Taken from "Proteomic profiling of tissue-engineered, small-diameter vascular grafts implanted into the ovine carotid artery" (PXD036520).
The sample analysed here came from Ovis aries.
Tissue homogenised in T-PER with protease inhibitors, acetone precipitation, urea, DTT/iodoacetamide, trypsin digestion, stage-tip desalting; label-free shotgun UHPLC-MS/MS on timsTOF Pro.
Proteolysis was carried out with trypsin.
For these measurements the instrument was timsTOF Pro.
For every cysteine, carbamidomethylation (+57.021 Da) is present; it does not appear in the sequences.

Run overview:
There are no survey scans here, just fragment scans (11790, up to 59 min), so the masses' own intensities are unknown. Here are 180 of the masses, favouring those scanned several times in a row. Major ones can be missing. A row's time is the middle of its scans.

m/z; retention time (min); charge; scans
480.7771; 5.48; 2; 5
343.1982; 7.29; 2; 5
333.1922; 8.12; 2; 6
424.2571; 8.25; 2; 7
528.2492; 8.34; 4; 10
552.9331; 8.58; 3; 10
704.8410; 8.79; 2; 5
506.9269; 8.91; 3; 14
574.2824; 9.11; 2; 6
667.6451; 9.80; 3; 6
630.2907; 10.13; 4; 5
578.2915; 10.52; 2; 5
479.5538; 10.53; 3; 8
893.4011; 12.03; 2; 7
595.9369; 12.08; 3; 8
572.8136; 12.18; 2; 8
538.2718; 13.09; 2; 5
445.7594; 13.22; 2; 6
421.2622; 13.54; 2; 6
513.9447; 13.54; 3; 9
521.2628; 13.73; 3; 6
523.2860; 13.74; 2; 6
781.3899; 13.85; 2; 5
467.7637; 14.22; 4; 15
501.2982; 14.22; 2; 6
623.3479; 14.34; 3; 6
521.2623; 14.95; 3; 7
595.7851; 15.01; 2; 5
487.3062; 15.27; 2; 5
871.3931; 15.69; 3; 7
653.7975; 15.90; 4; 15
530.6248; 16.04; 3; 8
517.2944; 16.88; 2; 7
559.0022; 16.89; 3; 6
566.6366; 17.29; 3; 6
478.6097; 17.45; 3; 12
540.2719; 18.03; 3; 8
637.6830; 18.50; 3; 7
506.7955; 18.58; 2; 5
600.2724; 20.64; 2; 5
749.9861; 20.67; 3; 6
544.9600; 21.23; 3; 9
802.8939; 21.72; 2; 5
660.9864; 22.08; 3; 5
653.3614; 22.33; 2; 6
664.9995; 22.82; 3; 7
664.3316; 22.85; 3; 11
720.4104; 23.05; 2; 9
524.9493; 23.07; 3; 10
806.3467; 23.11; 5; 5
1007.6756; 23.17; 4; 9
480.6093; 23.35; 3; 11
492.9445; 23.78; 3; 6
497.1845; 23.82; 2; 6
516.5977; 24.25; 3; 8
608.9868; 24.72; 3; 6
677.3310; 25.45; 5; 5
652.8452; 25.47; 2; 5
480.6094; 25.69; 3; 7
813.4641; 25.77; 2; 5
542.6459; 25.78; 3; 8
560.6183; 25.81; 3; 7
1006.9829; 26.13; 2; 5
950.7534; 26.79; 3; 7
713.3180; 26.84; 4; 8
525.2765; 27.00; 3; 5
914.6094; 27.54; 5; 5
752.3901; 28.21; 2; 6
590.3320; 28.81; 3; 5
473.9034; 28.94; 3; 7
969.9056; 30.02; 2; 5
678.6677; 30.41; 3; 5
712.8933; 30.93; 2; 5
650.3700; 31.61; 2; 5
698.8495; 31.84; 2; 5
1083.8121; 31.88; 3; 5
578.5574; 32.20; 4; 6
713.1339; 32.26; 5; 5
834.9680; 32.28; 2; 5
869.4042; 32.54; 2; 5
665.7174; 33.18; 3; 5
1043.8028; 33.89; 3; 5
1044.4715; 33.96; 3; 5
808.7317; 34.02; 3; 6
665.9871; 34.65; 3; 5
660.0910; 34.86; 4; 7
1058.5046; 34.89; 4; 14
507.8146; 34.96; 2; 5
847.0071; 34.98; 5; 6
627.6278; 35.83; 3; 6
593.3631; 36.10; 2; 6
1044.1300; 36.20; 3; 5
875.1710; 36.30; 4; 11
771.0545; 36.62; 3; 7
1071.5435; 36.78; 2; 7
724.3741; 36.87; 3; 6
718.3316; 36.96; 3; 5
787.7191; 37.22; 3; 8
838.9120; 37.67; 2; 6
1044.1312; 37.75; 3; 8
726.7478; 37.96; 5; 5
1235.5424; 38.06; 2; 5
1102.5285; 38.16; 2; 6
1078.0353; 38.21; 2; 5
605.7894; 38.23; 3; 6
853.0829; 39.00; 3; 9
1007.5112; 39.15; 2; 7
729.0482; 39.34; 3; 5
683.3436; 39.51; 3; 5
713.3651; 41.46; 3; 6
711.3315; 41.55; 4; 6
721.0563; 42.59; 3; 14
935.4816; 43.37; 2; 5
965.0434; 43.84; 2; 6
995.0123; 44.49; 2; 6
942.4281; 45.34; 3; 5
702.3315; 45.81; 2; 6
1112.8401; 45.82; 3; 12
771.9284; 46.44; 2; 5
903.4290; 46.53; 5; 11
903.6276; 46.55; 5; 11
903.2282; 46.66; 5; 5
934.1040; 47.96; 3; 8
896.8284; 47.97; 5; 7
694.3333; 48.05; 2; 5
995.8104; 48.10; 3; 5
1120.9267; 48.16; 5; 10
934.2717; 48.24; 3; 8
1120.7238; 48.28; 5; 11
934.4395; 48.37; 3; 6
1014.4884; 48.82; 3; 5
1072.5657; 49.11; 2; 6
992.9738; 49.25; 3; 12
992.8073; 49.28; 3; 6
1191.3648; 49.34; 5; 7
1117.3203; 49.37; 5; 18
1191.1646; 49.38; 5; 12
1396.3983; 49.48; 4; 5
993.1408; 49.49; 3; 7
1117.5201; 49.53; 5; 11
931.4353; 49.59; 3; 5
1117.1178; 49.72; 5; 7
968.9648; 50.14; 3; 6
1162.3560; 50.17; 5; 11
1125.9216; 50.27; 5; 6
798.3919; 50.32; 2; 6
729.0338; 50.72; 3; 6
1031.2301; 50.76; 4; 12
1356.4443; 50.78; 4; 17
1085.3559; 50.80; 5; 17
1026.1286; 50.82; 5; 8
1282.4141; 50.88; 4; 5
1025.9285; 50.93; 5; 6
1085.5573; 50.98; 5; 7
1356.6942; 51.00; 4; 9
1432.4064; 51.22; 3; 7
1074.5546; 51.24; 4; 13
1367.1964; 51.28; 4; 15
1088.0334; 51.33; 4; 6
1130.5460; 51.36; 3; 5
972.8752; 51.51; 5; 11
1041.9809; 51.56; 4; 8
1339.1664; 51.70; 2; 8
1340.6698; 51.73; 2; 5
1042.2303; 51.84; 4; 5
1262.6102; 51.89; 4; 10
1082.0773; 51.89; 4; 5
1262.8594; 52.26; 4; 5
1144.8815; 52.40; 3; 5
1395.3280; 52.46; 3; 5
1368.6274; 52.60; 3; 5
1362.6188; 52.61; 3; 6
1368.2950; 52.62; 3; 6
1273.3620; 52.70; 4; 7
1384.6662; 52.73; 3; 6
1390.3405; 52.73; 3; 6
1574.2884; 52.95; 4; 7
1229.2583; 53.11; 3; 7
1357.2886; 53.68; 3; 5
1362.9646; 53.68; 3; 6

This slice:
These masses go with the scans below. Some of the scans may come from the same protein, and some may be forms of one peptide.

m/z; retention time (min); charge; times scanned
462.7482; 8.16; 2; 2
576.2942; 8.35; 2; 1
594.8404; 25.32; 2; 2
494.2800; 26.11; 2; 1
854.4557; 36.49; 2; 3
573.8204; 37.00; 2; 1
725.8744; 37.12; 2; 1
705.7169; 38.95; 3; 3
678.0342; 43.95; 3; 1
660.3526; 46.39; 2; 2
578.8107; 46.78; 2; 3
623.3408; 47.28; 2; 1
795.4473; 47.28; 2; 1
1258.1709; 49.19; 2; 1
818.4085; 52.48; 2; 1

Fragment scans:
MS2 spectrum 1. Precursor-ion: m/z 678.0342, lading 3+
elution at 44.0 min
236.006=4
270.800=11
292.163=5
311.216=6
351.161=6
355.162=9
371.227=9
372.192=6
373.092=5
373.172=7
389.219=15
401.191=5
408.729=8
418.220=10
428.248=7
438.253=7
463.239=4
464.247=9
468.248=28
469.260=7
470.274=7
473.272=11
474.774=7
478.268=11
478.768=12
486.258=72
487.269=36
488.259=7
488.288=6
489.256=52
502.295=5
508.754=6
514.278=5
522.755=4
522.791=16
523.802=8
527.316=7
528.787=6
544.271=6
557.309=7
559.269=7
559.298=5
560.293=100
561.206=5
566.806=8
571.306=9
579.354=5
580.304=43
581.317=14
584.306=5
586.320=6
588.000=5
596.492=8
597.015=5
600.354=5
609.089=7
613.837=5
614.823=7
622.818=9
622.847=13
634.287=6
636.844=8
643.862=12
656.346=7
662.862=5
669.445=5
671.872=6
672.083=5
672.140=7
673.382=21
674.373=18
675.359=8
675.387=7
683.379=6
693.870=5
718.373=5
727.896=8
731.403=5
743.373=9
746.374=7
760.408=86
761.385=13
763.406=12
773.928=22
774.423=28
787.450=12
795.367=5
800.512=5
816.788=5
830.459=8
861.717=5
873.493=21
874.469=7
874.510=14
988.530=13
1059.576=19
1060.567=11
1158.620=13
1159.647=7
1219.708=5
Suggested sequence: [Acetyl]-SDKLPYKVADISLAAWGR 0.99
Source protein: Adenosylhomocysteinase (JEQ12_004573, A0A6P3EBV9)
Peaks accounted for:
y5: 560.293
y7: 760.408
b4: 486.258
y4: 489.256
b10^2: 580.304
b8^2: 487.269
b4-H2O: 468.248
y14^2 isotope: 774.423
y14^2: 773.928
y8: 873.493
y6: 673.382
y10: 1059.576
b9^2: 522.791
internal-PYK: 389.219
y9: 988.530
y11: 1158.620
b14-H2O^2: 763.406
b8-H2O^2 isotope: 478.768
y12^2: 643.862
b8-H2O^2: 478.268
y3: 418.220
b3-H2O: 355.162
y7-NH3: 743.373
b10-H2O^2: 571.306
b11^2: 636.844
y15^2: 830.459
b13-H2O^2: 727.896
b6: 746.374
b7: 874.469
y6-NH3: 656.346
b3: 373.172
y8-H2O^2: 428.248
internal-PYKV: 488.288
y7-NH3^2: 372.192
y3-NH3: 401.191
b9-NH3^2: 514.278
b5^2: 292.163
a6: 718.373

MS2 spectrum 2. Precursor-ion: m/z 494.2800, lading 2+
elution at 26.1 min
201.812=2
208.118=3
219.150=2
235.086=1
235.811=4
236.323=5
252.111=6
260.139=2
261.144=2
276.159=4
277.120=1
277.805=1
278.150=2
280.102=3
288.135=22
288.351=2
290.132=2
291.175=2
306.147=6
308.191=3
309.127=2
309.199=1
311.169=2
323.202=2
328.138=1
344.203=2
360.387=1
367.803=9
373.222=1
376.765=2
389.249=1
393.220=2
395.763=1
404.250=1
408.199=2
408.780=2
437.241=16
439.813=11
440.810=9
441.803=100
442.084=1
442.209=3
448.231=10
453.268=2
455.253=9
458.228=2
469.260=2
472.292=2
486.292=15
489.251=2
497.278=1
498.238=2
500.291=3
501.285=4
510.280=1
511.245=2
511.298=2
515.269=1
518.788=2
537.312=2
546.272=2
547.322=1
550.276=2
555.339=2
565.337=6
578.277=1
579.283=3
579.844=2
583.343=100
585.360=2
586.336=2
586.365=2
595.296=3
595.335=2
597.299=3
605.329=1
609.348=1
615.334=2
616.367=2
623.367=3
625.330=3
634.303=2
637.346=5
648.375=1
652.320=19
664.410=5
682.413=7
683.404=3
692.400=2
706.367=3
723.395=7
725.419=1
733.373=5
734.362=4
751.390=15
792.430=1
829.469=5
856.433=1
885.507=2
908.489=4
Suggested sequence: ASFVPPLEK 0.99
Source protein: Serpin family F member 1 (SERPINF1, A0AC11ES69)
Peaks accounted for:
y5: 583.343
b3-H2O: 288.135
internal-PPLE: 437.241
y4: 486.292
y6: 682.413
b3: 306.147
y5-H2O: 565.337
y7: 829.469
y6-H2O: 664.410
y2: 276.159
a3: 278.150
y4-NH3: 469.260
Another precursor seems to contribute: HNPVFGVMS [z=2] - b2 252.111, b4 448.231, b5 595.296, b6 652.320, b7 751.390

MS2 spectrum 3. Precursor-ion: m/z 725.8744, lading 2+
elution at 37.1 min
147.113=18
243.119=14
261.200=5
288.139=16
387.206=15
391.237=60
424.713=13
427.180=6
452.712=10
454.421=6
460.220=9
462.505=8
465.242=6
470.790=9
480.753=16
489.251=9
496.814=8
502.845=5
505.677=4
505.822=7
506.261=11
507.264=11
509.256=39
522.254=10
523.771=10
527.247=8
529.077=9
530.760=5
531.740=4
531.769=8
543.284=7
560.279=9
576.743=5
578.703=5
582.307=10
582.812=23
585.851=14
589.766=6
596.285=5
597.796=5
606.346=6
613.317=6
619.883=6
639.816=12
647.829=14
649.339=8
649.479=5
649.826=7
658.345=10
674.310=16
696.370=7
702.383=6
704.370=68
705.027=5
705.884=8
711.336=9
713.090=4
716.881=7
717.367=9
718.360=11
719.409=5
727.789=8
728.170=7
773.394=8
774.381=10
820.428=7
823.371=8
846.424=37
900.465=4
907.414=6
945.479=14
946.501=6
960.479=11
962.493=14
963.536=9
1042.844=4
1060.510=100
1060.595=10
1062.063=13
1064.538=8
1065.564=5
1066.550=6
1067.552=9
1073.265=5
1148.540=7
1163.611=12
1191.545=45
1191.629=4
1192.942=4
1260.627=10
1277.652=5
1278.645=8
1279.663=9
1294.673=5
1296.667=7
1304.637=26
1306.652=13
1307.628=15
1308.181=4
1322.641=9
Suggested sequence: [Carbamyl]-IMVSRSEVDMLK 0.85
Source protein: Annexin A2 (ANXA2, A2SW69)
Peaks accounted for:
b9: 1060.510
y3: 391.237
b10: 1191.545
b7: 846.424
b11: 1304.637
y1: 147.113
b2: 288.139
y8-NH3^2: 480.753
b3: 387.206
y11^2: 647.829
b8: 945.479
y10: 1163.611
y4: 506.261
y8-NH3: 960.479
y10^2: 582.307
y9-H2O^2: 523.771
b9-NH3^2: 522.254
y8^2: 489.251
b6: 717.367
y9: 1064.538
p-H2O^2: 716.881
b5-NH3: 613.317
y11: 1294.673
b10^2: 596.285
b9^2: 530.760

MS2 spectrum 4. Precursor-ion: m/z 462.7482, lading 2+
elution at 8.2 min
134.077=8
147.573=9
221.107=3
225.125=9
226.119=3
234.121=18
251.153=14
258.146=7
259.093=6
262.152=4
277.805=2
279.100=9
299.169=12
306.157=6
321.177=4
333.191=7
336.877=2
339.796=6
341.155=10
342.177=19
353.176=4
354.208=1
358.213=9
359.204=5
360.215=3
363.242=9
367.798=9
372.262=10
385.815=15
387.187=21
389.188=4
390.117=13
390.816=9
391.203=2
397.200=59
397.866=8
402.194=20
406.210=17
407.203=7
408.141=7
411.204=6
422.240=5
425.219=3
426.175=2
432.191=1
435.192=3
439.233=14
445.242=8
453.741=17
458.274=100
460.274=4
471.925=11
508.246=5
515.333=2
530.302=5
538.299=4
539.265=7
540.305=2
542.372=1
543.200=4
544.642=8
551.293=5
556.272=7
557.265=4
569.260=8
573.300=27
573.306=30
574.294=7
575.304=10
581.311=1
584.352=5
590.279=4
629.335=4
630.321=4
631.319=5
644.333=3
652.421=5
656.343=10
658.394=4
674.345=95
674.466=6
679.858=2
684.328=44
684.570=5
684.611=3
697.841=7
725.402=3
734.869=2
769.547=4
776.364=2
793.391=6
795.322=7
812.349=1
Suggested sequence: LHTDVPSR 0.99
Source protein: Ig-like domain-containing protein (JEQ12_013894, A0A836A9I6)
Peaks accounted for:
y4: 458.274
y6: 674.345
y7-H2O^2: 397.200
y5: 573.300
y3-NH3: 342.177
y7^2: 406.210
p-H2O^2: 453.741
b2: 251.153
y6-H2O: 656.343
y5-NH3: 556.272
y7-H2O: 793.391
y3: 359.204
y2: 262.152

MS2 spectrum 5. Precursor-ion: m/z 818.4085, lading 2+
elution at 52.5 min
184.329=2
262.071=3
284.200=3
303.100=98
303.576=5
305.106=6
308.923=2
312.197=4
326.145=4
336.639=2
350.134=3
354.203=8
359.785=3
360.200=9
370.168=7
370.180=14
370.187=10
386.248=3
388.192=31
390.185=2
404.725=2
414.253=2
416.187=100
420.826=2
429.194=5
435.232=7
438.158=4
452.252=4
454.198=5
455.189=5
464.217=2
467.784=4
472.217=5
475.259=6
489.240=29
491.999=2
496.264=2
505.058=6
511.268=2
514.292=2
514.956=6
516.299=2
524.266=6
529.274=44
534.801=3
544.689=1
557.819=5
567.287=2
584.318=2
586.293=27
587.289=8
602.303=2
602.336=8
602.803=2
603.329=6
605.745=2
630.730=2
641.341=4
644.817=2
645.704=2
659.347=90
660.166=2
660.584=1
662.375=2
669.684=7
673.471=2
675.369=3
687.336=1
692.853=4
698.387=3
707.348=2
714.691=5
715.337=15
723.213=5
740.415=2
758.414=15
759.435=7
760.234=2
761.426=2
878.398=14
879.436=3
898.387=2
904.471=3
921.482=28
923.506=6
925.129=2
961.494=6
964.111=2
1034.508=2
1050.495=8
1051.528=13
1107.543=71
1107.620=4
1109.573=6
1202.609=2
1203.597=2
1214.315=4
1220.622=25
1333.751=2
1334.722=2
Suggested sequence: [Acetyl]-MELLGEYVGLEGQR 0.99
Source protein: Uncharacterized protein (JEQ12_008000, A0A6P3EBZ4)
Peaks accounted for:
b3: 416.187
b2: 303.100
y6: 659.347
y10: 1107.543
b4: 529.274
a3: 388.192
y4: 489.240
y8: 921.482
b5: 586.293
y11: 1220.622
b6: 715.337
y7: 758.414
b7: 878.398
y3: 360.200
y5: 602.336
y4-NH3: 472.217
y6-H2O: 641.341
internal-LLG: 284.200
internal-GEY: 350.134
y7-H2O: 740.415
y11-NH3: 1203.597
b4-H2O: 511.268
y11-NH3^2 isotope: 602.803
y5-H2O: 584.318
y11-H2O: 1202.609
y11-NH3^2: 602.303
a6: 687.336

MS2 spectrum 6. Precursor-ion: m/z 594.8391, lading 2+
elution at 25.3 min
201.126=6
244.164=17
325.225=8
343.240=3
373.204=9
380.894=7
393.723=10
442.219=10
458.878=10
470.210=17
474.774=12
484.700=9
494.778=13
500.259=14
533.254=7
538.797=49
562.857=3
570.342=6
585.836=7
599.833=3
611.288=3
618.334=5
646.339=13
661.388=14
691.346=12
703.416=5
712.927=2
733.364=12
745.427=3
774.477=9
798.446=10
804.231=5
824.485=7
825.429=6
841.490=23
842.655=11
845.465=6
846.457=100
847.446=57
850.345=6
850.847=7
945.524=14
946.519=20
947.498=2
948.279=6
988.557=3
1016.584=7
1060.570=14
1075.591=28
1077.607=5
Suggested sequence: LSFGGRLDVPK 0.99
Source protein: Actin-related protein 2/3 complex subunit (JEQ12_012711, A0A6P3YP95)
Peaks accounted for:
b8: 846.457
y10: 1075.591
y8: 841.490
y2: 244.164
b9: 945.524
y9^2: 494.778
y3-H2O: 325.225
p-H2O^2: 585.836
b2: 201.126
b6: 618.334
y3: 343.240
y9: 988.557

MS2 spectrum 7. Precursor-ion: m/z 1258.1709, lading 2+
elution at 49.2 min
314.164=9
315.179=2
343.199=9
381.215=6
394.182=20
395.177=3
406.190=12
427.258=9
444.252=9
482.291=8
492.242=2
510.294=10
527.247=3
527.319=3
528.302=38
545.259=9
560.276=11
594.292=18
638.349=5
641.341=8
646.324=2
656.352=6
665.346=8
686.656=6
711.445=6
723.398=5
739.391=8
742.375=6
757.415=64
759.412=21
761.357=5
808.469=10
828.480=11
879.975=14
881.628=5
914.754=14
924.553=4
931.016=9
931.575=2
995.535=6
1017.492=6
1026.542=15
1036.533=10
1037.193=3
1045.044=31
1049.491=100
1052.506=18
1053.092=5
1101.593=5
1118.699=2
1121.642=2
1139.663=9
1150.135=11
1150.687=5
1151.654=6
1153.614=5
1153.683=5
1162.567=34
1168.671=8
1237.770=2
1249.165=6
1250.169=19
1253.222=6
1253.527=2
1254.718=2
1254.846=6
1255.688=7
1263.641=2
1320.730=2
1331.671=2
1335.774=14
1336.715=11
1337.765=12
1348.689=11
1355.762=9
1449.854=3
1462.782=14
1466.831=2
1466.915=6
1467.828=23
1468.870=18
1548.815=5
Suggested sequence: DVVLTQTPLSLSVIPGETASISCK 0.99
Source protein: Ig-like domain-containing protein (JEQ12_013894, A0A836A9I6)
Peaks accounted for:
y10: 1049.491
b7: 757.415
b5: 528.302
y11: 1162.567
y20^2: 1045.044
y3: 394.182
y5: 594.292
y17^2: 879.975
b13-H2O: 1335.774
b13-NH3: 1336.715
y13: 1348.689
b5-H2O: 510.294
y20-NH3^2: 1036.533
b4: 427.258
internal-LTQ: 343.199
b7-H2O: 739.391
b6: 656.352
p-H2O^2: 1249.165
y21^2: 1101.593
y15: 1548.815
b6-H2O: 638.349
b12: 1254.718
y13-NH3: 1331.671
b14: 1466.831

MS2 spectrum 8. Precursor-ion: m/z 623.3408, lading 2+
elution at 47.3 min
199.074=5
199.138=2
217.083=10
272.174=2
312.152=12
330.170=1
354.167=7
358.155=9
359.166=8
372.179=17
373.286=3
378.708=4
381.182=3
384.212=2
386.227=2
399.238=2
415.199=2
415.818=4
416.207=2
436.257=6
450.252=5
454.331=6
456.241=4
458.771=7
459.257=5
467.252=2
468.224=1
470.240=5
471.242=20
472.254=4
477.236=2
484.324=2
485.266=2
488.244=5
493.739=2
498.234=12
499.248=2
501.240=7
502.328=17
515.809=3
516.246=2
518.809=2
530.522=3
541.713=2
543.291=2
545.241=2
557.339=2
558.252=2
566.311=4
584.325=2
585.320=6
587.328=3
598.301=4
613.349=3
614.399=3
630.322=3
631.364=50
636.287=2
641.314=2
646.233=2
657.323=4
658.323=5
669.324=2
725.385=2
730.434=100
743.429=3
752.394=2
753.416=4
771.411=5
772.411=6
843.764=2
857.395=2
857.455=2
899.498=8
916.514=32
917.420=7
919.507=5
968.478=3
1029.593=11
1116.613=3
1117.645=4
Suggested sequence: ESLWVEELLK 0.99
Source protein: Ectonucleotide pyrophosphatase/phosphodiesterase 1 (ENPP1, A0AC11C3U3)
Peaks accounted for:
y6: 730.434
y5: 631.364
y7: 916.514
internal-VEEL: 471.242
y4: 502.328
internal-EEL: 372.179
b3-H2O: 312.152
b4-H2O: 498.234
y8: 1029.593
b2: 217.083
y7-NH3: 899.498
internal-EEL-H2O: 354.167
b2-H2O: 199.074
y7-NH3^2: 450.252
y3: 373.286
y5-H2O: 613.349
y9: 1116.613
b8-H2O: 968.478
internal-LWV: 399.238
b4: 516.246
internal-WVE: 415.199
b3: 330.170

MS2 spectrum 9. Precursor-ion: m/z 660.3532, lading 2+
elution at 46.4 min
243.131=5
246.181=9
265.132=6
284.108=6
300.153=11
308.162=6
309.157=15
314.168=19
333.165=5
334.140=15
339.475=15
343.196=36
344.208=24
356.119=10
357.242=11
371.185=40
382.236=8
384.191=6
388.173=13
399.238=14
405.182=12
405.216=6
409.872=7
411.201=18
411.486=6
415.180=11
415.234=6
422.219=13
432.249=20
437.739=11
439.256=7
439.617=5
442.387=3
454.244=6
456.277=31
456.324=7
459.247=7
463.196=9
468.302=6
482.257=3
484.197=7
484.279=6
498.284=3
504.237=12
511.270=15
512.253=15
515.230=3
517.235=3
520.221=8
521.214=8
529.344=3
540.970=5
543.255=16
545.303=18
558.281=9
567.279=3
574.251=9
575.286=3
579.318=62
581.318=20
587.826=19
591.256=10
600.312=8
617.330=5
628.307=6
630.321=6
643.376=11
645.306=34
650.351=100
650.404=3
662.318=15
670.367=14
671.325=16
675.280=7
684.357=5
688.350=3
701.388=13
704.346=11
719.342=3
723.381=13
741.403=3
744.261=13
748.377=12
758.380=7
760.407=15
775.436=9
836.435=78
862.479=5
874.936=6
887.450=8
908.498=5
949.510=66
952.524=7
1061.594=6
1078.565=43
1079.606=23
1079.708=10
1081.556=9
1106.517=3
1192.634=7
Suggested sequence: AGIELWAFDAVK 0.99
Source protein: Kinesin-like protein (JEQ12_008705, A0A836A9J8)
Peaks accounted for:
y6: 650.351
y7: 836.435
y8: 949.510
y5: 579.318
y9: 1078.565
b4: 371.185
y4: 432.249
y10-NH3^2: 587.826
internal-AFD: 334.140
b6: 670.367
b7-H2O: 723.381
internal-AFDA: 405.182
y2: 246.181
internal-WAFD: 520.221
b5: 484.279
b7: 741.403

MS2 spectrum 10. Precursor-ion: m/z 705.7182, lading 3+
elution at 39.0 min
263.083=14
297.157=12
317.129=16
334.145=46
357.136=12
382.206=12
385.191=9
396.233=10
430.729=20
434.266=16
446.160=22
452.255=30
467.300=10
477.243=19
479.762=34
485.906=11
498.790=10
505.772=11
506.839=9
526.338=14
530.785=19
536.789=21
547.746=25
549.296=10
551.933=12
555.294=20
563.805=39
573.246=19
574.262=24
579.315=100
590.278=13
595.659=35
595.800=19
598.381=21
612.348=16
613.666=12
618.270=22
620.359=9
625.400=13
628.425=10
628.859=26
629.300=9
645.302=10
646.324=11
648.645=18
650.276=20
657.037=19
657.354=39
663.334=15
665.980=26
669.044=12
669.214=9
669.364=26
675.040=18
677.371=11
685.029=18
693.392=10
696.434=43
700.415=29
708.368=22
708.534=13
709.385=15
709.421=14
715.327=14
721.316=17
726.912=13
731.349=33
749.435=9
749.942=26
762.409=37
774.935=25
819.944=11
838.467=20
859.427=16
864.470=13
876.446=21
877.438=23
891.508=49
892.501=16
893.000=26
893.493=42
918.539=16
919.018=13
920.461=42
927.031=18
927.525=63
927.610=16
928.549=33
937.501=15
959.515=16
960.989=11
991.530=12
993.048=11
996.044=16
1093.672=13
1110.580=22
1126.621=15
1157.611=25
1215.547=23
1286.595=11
Suggested sequence: MMANGILKVPAINVNDSVTK 0.99
Source protein: Adenosylhomocysteinase (JEQ12_004573, A0A6P3EBV9)
Peaks accounted for:
y11^2: 579.315
y17^2: 891.508
b11^2: 563.805
y7: 762.409
b9^2: 479.762
b7: 731.349
b15-H2O^2: 774.935
y11: 1157.611
b6: 618.270
y8: 876.446
b11-NH3^2: 555.294
y10^2: 530.785
y18^2: 927.031
internal-MAN: 317.129
y4: 434.266
y8-NH3: 859.427
y6: 663.334
b11: 1126.621
a6: 590.278
b14^2: 726.912
b13^2: 677.371
y5: 549.296
b12^2: 620.359
y14^2: 749.435

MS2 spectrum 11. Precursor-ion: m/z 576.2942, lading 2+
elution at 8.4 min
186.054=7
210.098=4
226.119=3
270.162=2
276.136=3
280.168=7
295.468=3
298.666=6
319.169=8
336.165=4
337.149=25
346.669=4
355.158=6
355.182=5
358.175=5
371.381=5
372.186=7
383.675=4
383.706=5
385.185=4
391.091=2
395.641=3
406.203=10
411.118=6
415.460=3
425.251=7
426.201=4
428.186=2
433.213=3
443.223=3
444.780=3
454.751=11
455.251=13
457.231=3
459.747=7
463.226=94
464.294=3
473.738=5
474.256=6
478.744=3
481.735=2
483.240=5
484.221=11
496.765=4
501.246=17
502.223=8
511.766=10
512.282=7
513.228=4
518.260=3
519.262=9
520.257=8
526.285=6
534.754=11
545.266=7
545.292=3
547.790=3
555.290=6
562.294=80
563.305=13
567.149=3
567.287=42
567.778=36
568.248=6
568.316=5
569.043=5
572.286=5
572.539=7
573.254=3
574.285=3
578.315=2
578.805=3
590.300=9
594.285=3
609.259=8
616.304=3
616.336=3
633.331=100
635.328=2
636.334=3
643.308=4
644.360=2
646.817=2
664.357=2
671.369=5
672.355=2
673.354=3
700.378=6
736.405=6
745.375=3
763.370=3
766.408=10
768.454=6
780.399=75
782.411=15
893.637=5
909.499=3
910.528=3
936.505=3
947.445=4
Suggested sequence: ENKFAVGSGSR 0.99
Source protein: Actin-related protein 2/3 complex subunit (JEQ12_012711, A0A6P3YP95)
Peaks accounted for:
y7: 633.331
y5: 463.226
y6: 562.294
y8: 780.399
p-H2O^2: 567.287
p-NH3^2: 567.778
b4-H2O: 501.246
y9^2: 454.751
y10^2: 511.766
y4: 406.203
b5: 590.300
b4: 519.262
y3: 319.169
b4-NH3: 502.223
b3: 372.186
y6-NH3: 545.266
b3-NH3: 355.158
b5-H2O: 572.286
y8-NH3: 763.370
y7-NH3: 616.304

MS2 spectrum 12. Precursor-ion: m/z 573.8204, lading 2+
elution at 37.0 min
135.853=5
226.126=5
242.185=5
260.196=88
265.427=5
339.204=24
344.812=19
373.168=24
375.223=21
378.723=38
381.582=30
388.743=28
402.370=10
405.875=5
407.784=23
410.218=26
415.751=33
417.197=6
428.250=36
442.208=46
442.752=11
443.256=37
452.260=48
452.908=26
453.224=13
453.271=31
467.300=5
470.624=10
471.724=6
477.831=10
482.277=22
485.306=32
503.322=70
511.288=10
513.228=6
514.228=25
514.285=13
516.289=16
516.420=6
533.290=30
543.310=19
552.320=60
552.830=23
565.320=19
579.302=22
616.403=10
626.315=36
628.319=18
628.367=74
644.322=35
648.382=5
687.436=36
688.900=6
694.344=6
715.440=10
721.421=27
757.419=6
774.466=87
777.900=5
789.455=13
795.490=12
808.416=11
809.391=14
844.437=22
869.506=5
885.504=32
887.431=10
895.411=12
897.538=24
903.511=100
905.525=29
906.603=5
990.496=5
Suggested sequence: [Carbamyl]-SLESALKDLK 0.90
Source protein: Actin-related protein 2/3 complex subunit (JEQ12_012711, A0A6P3YP95)
Peaks accounted for:
y8: 903.511
y2: 260.196
y7: 774.466
y4: 503.322
y8^2: 452.260
y8-H2O^2: 443.256
b6-H2O: 626.315
y6: 687.436
internal-ALKD: 428.250
b6: 644.322
y4-H2O: 485.306
y8-H2O: 885.504
b3: 373.168
y3: 375.223
y5: 616.403
b8: 887.431
b5-H2O: 513.228
y2-H2O: 242.185

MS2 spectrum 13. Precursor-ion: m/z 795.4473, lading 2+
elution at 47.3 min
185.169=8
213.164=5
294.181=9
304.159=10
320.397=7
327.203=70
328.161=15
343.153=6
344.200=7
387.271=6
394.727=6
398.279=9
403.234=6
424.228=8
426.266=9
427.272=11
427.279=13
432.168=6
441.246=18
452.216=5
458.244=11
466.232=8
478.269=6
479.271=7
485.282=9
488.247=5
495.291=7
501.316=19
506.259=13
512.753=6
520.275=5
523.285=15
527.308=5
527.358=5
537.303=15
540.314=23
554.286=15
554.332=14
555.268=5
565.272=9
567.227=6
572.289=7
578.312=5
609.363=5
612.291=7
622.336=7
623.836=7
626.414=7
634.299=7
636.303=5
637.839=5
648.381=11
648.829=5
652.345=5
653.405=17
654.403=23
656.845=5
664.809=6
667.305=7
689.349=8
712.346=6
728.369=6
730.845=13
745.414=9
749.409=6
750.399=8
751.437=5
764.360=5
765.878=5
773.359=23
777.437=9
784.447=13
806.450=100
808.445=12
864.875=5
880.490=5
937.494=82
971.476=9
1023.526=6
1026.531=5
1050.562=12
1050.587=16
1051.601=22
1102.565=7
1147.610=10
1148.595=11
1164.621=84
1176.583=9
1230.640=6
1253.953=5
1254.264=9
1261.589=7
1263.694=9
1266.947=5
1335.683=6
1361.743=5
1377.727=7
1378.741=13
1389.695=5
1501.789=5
Suggested sequence: VINVNLMGTFNVIR 0.99
Source protein: 3-hydroxyacyl-CoA dehydrogenase type-2 (JEQ12_019946, A0A836CP05)
Peaks accounted for:
y7: 806.450
y10: 1164.621
y8: 937.494
b3: 327.203
b5: 540.314
y4: 501.316
internal-INVN: 441.246
b6: 653.405
y9: 1050.587
internal-NVN: 328.161
b5-NH3: 523.285
b7: 784.447
y5: 648.381
internal-VNLM: 458.244
y10-NH3: 1147.610
b4: 426.266
y11: 1263.694
a4: 398.279
y11-NH3^2: 623.836
y12: 1377.727
y7-H2O^2: 394.727
y3: 387.271

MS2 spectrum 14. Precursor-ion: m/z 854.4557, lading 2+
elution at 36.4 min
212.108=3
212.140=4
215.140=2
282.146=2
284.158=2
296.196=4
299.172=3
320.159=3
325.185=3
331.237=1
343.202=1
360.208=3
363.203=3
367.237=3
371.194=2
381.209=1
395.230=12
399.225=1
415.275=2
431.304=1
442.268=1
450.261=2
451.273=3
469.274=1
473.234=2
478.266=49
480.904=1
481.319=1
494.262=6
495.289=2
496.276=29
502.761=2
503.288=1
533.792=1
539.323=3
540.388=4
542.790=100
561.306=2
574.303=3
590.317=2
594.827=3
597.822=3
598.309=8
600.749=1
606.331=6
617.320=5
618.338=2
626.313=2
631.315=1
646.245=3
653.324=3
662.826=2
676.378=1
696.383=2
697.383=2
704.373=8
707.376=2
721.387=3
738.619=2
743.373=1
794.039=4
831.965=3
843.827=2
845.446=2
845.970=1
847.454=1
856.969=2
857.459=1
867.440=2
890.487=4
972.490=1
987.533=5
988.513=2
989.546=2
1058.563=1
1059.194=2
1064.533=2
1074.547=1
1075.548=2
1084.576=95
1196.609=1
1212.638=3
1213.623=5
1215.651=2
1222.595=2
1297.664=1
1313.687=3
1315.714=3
Suggested sequence: unidentified

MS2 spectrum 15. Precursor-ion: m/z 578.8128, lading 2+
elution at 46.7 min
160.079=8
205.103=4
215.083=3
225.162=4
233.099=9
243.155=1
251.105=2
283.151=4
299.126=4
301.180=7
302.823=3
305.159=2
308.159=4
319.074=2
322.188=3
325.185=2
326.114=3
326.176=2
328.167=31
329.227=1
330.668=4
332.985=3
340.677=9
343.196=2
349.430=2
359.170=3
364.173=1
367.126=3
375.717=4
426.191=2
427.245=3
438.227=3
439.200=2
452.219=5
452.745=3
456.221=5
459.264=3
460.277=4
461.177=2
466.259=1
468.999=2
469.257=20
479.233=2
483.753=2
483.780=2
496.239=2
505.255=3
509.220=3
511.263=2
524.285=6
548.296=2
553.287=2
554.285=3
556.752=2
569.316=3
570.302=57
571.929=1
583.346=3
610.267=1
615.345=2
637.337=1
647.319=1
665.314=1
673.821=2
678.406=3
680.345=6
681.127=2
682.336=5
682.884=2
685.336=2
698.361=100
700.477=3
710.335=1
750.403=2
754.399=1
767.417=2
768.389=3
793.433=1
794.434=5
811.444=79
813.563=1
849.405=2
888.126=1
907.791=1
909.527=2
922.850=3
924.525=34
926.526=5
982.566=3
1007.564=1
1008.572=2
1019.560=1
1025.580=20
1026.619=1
Suggested sequence: MTILQTFFR 0.99
Source protein: V-type proton ATPase subunit G (JEQ12_008700, A0A6P3YJ22)
Peaks accounted for:
y5: 698.361
y6: 811.444
y4: 570.302
y7: 924.525
b3-H2O: 328.167
y3: 469.257
y8: 1025.580
b2: 233.099
y5-H2O^2: 340.677
y5-H2O: 680.345
a2: 205.103
b2-H2O: 215.083
b4: 459.264
y2: 322.188
b5-H2O: 569.316
internal-LQT-H2O: 325.185
internal-LQT: 343.196
y2-NH3: 305.159
y8-H2O: 1007.564
y6-H2O: 793.433

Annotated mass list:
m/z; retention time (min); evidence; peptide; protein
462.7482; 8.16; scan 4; LHTDVPSR; Ig-like domain-containing protein (A0A836A9I6)
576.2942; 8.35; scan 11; ENKFAVGSGSR; Actin-related protein 2/3 complex subunit (A0A6P3YP95)
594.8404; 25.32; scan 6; LSFGGRLDVPK; Actin-related protein 2/3 complex subunit (A0A6P3YP95)
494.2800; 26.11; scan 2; ASFVPPLEK; SERPINF1
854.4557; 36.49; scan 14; unassigned; -
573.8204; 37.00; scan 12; [Carbamyl]-SLESALKDLK; Actin-related protein 2/3 complex subunit (A0A6P3YP95)
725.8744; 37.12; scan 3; [Carbamyl]-IMVSRSEVDMLK; ANXA2
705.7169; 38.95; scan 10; MMANGILKVPAINVNDSVTK; Adenosylhomocysteinase (A0A6P3EBV9)
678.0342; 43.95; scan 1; [Acetyl]-SDKLPYKVADISLAAWGR; Adenosylhomocysteinase (A0A6P3EBV9)
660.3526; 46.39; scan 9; AGIELWAFDAVK; Kinesin-like protein (A0A836A9J8)
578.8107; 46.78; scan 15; MTILQTFFR; V-type proton ATPase subunit G (A0A6P3YJ22)
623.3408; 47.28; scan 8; ESLWVEELLK; ENPP1
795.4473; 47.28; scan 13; VINVNLMGTFNVIR; 3-hydroxyacyl-CoA dehydrogenase type-2 (A0A836CP05)
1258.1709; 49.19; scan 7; DVVLTQTPLSLSVIPGETASISCK; Ig-like domain-containing protein (A0A836A9I6)
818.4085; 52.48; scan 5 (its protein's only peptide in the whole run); [Acetyl]-MELLGEYVGLEGQR; Uncharacterized protein (A0A6P3EBZ4) (rests on one peptide)

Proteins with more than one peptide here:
- Scans 1 and 10: 2 peptides of Adenosylhomocysteinase (JEQ12_004573, A0A6P3EBV9). These scans cover residues 2-19 and 167-186 of its 432 residues.
- Scans 4 and 7: 2 peptides of Ig-like domain-containing protein (JEQ12_013894, A0A836A9I6). These scans cover residues 84-107 and 236-243 of its 285 residues.
- Scans 6, 11 and 12: 3 peptides of Actin-related protein 2/3 complex subunit (JEQ12_012711, A0A6P3YP95). These scans cover residues 108-118, 279-289 and 361-370 of its 372 residues.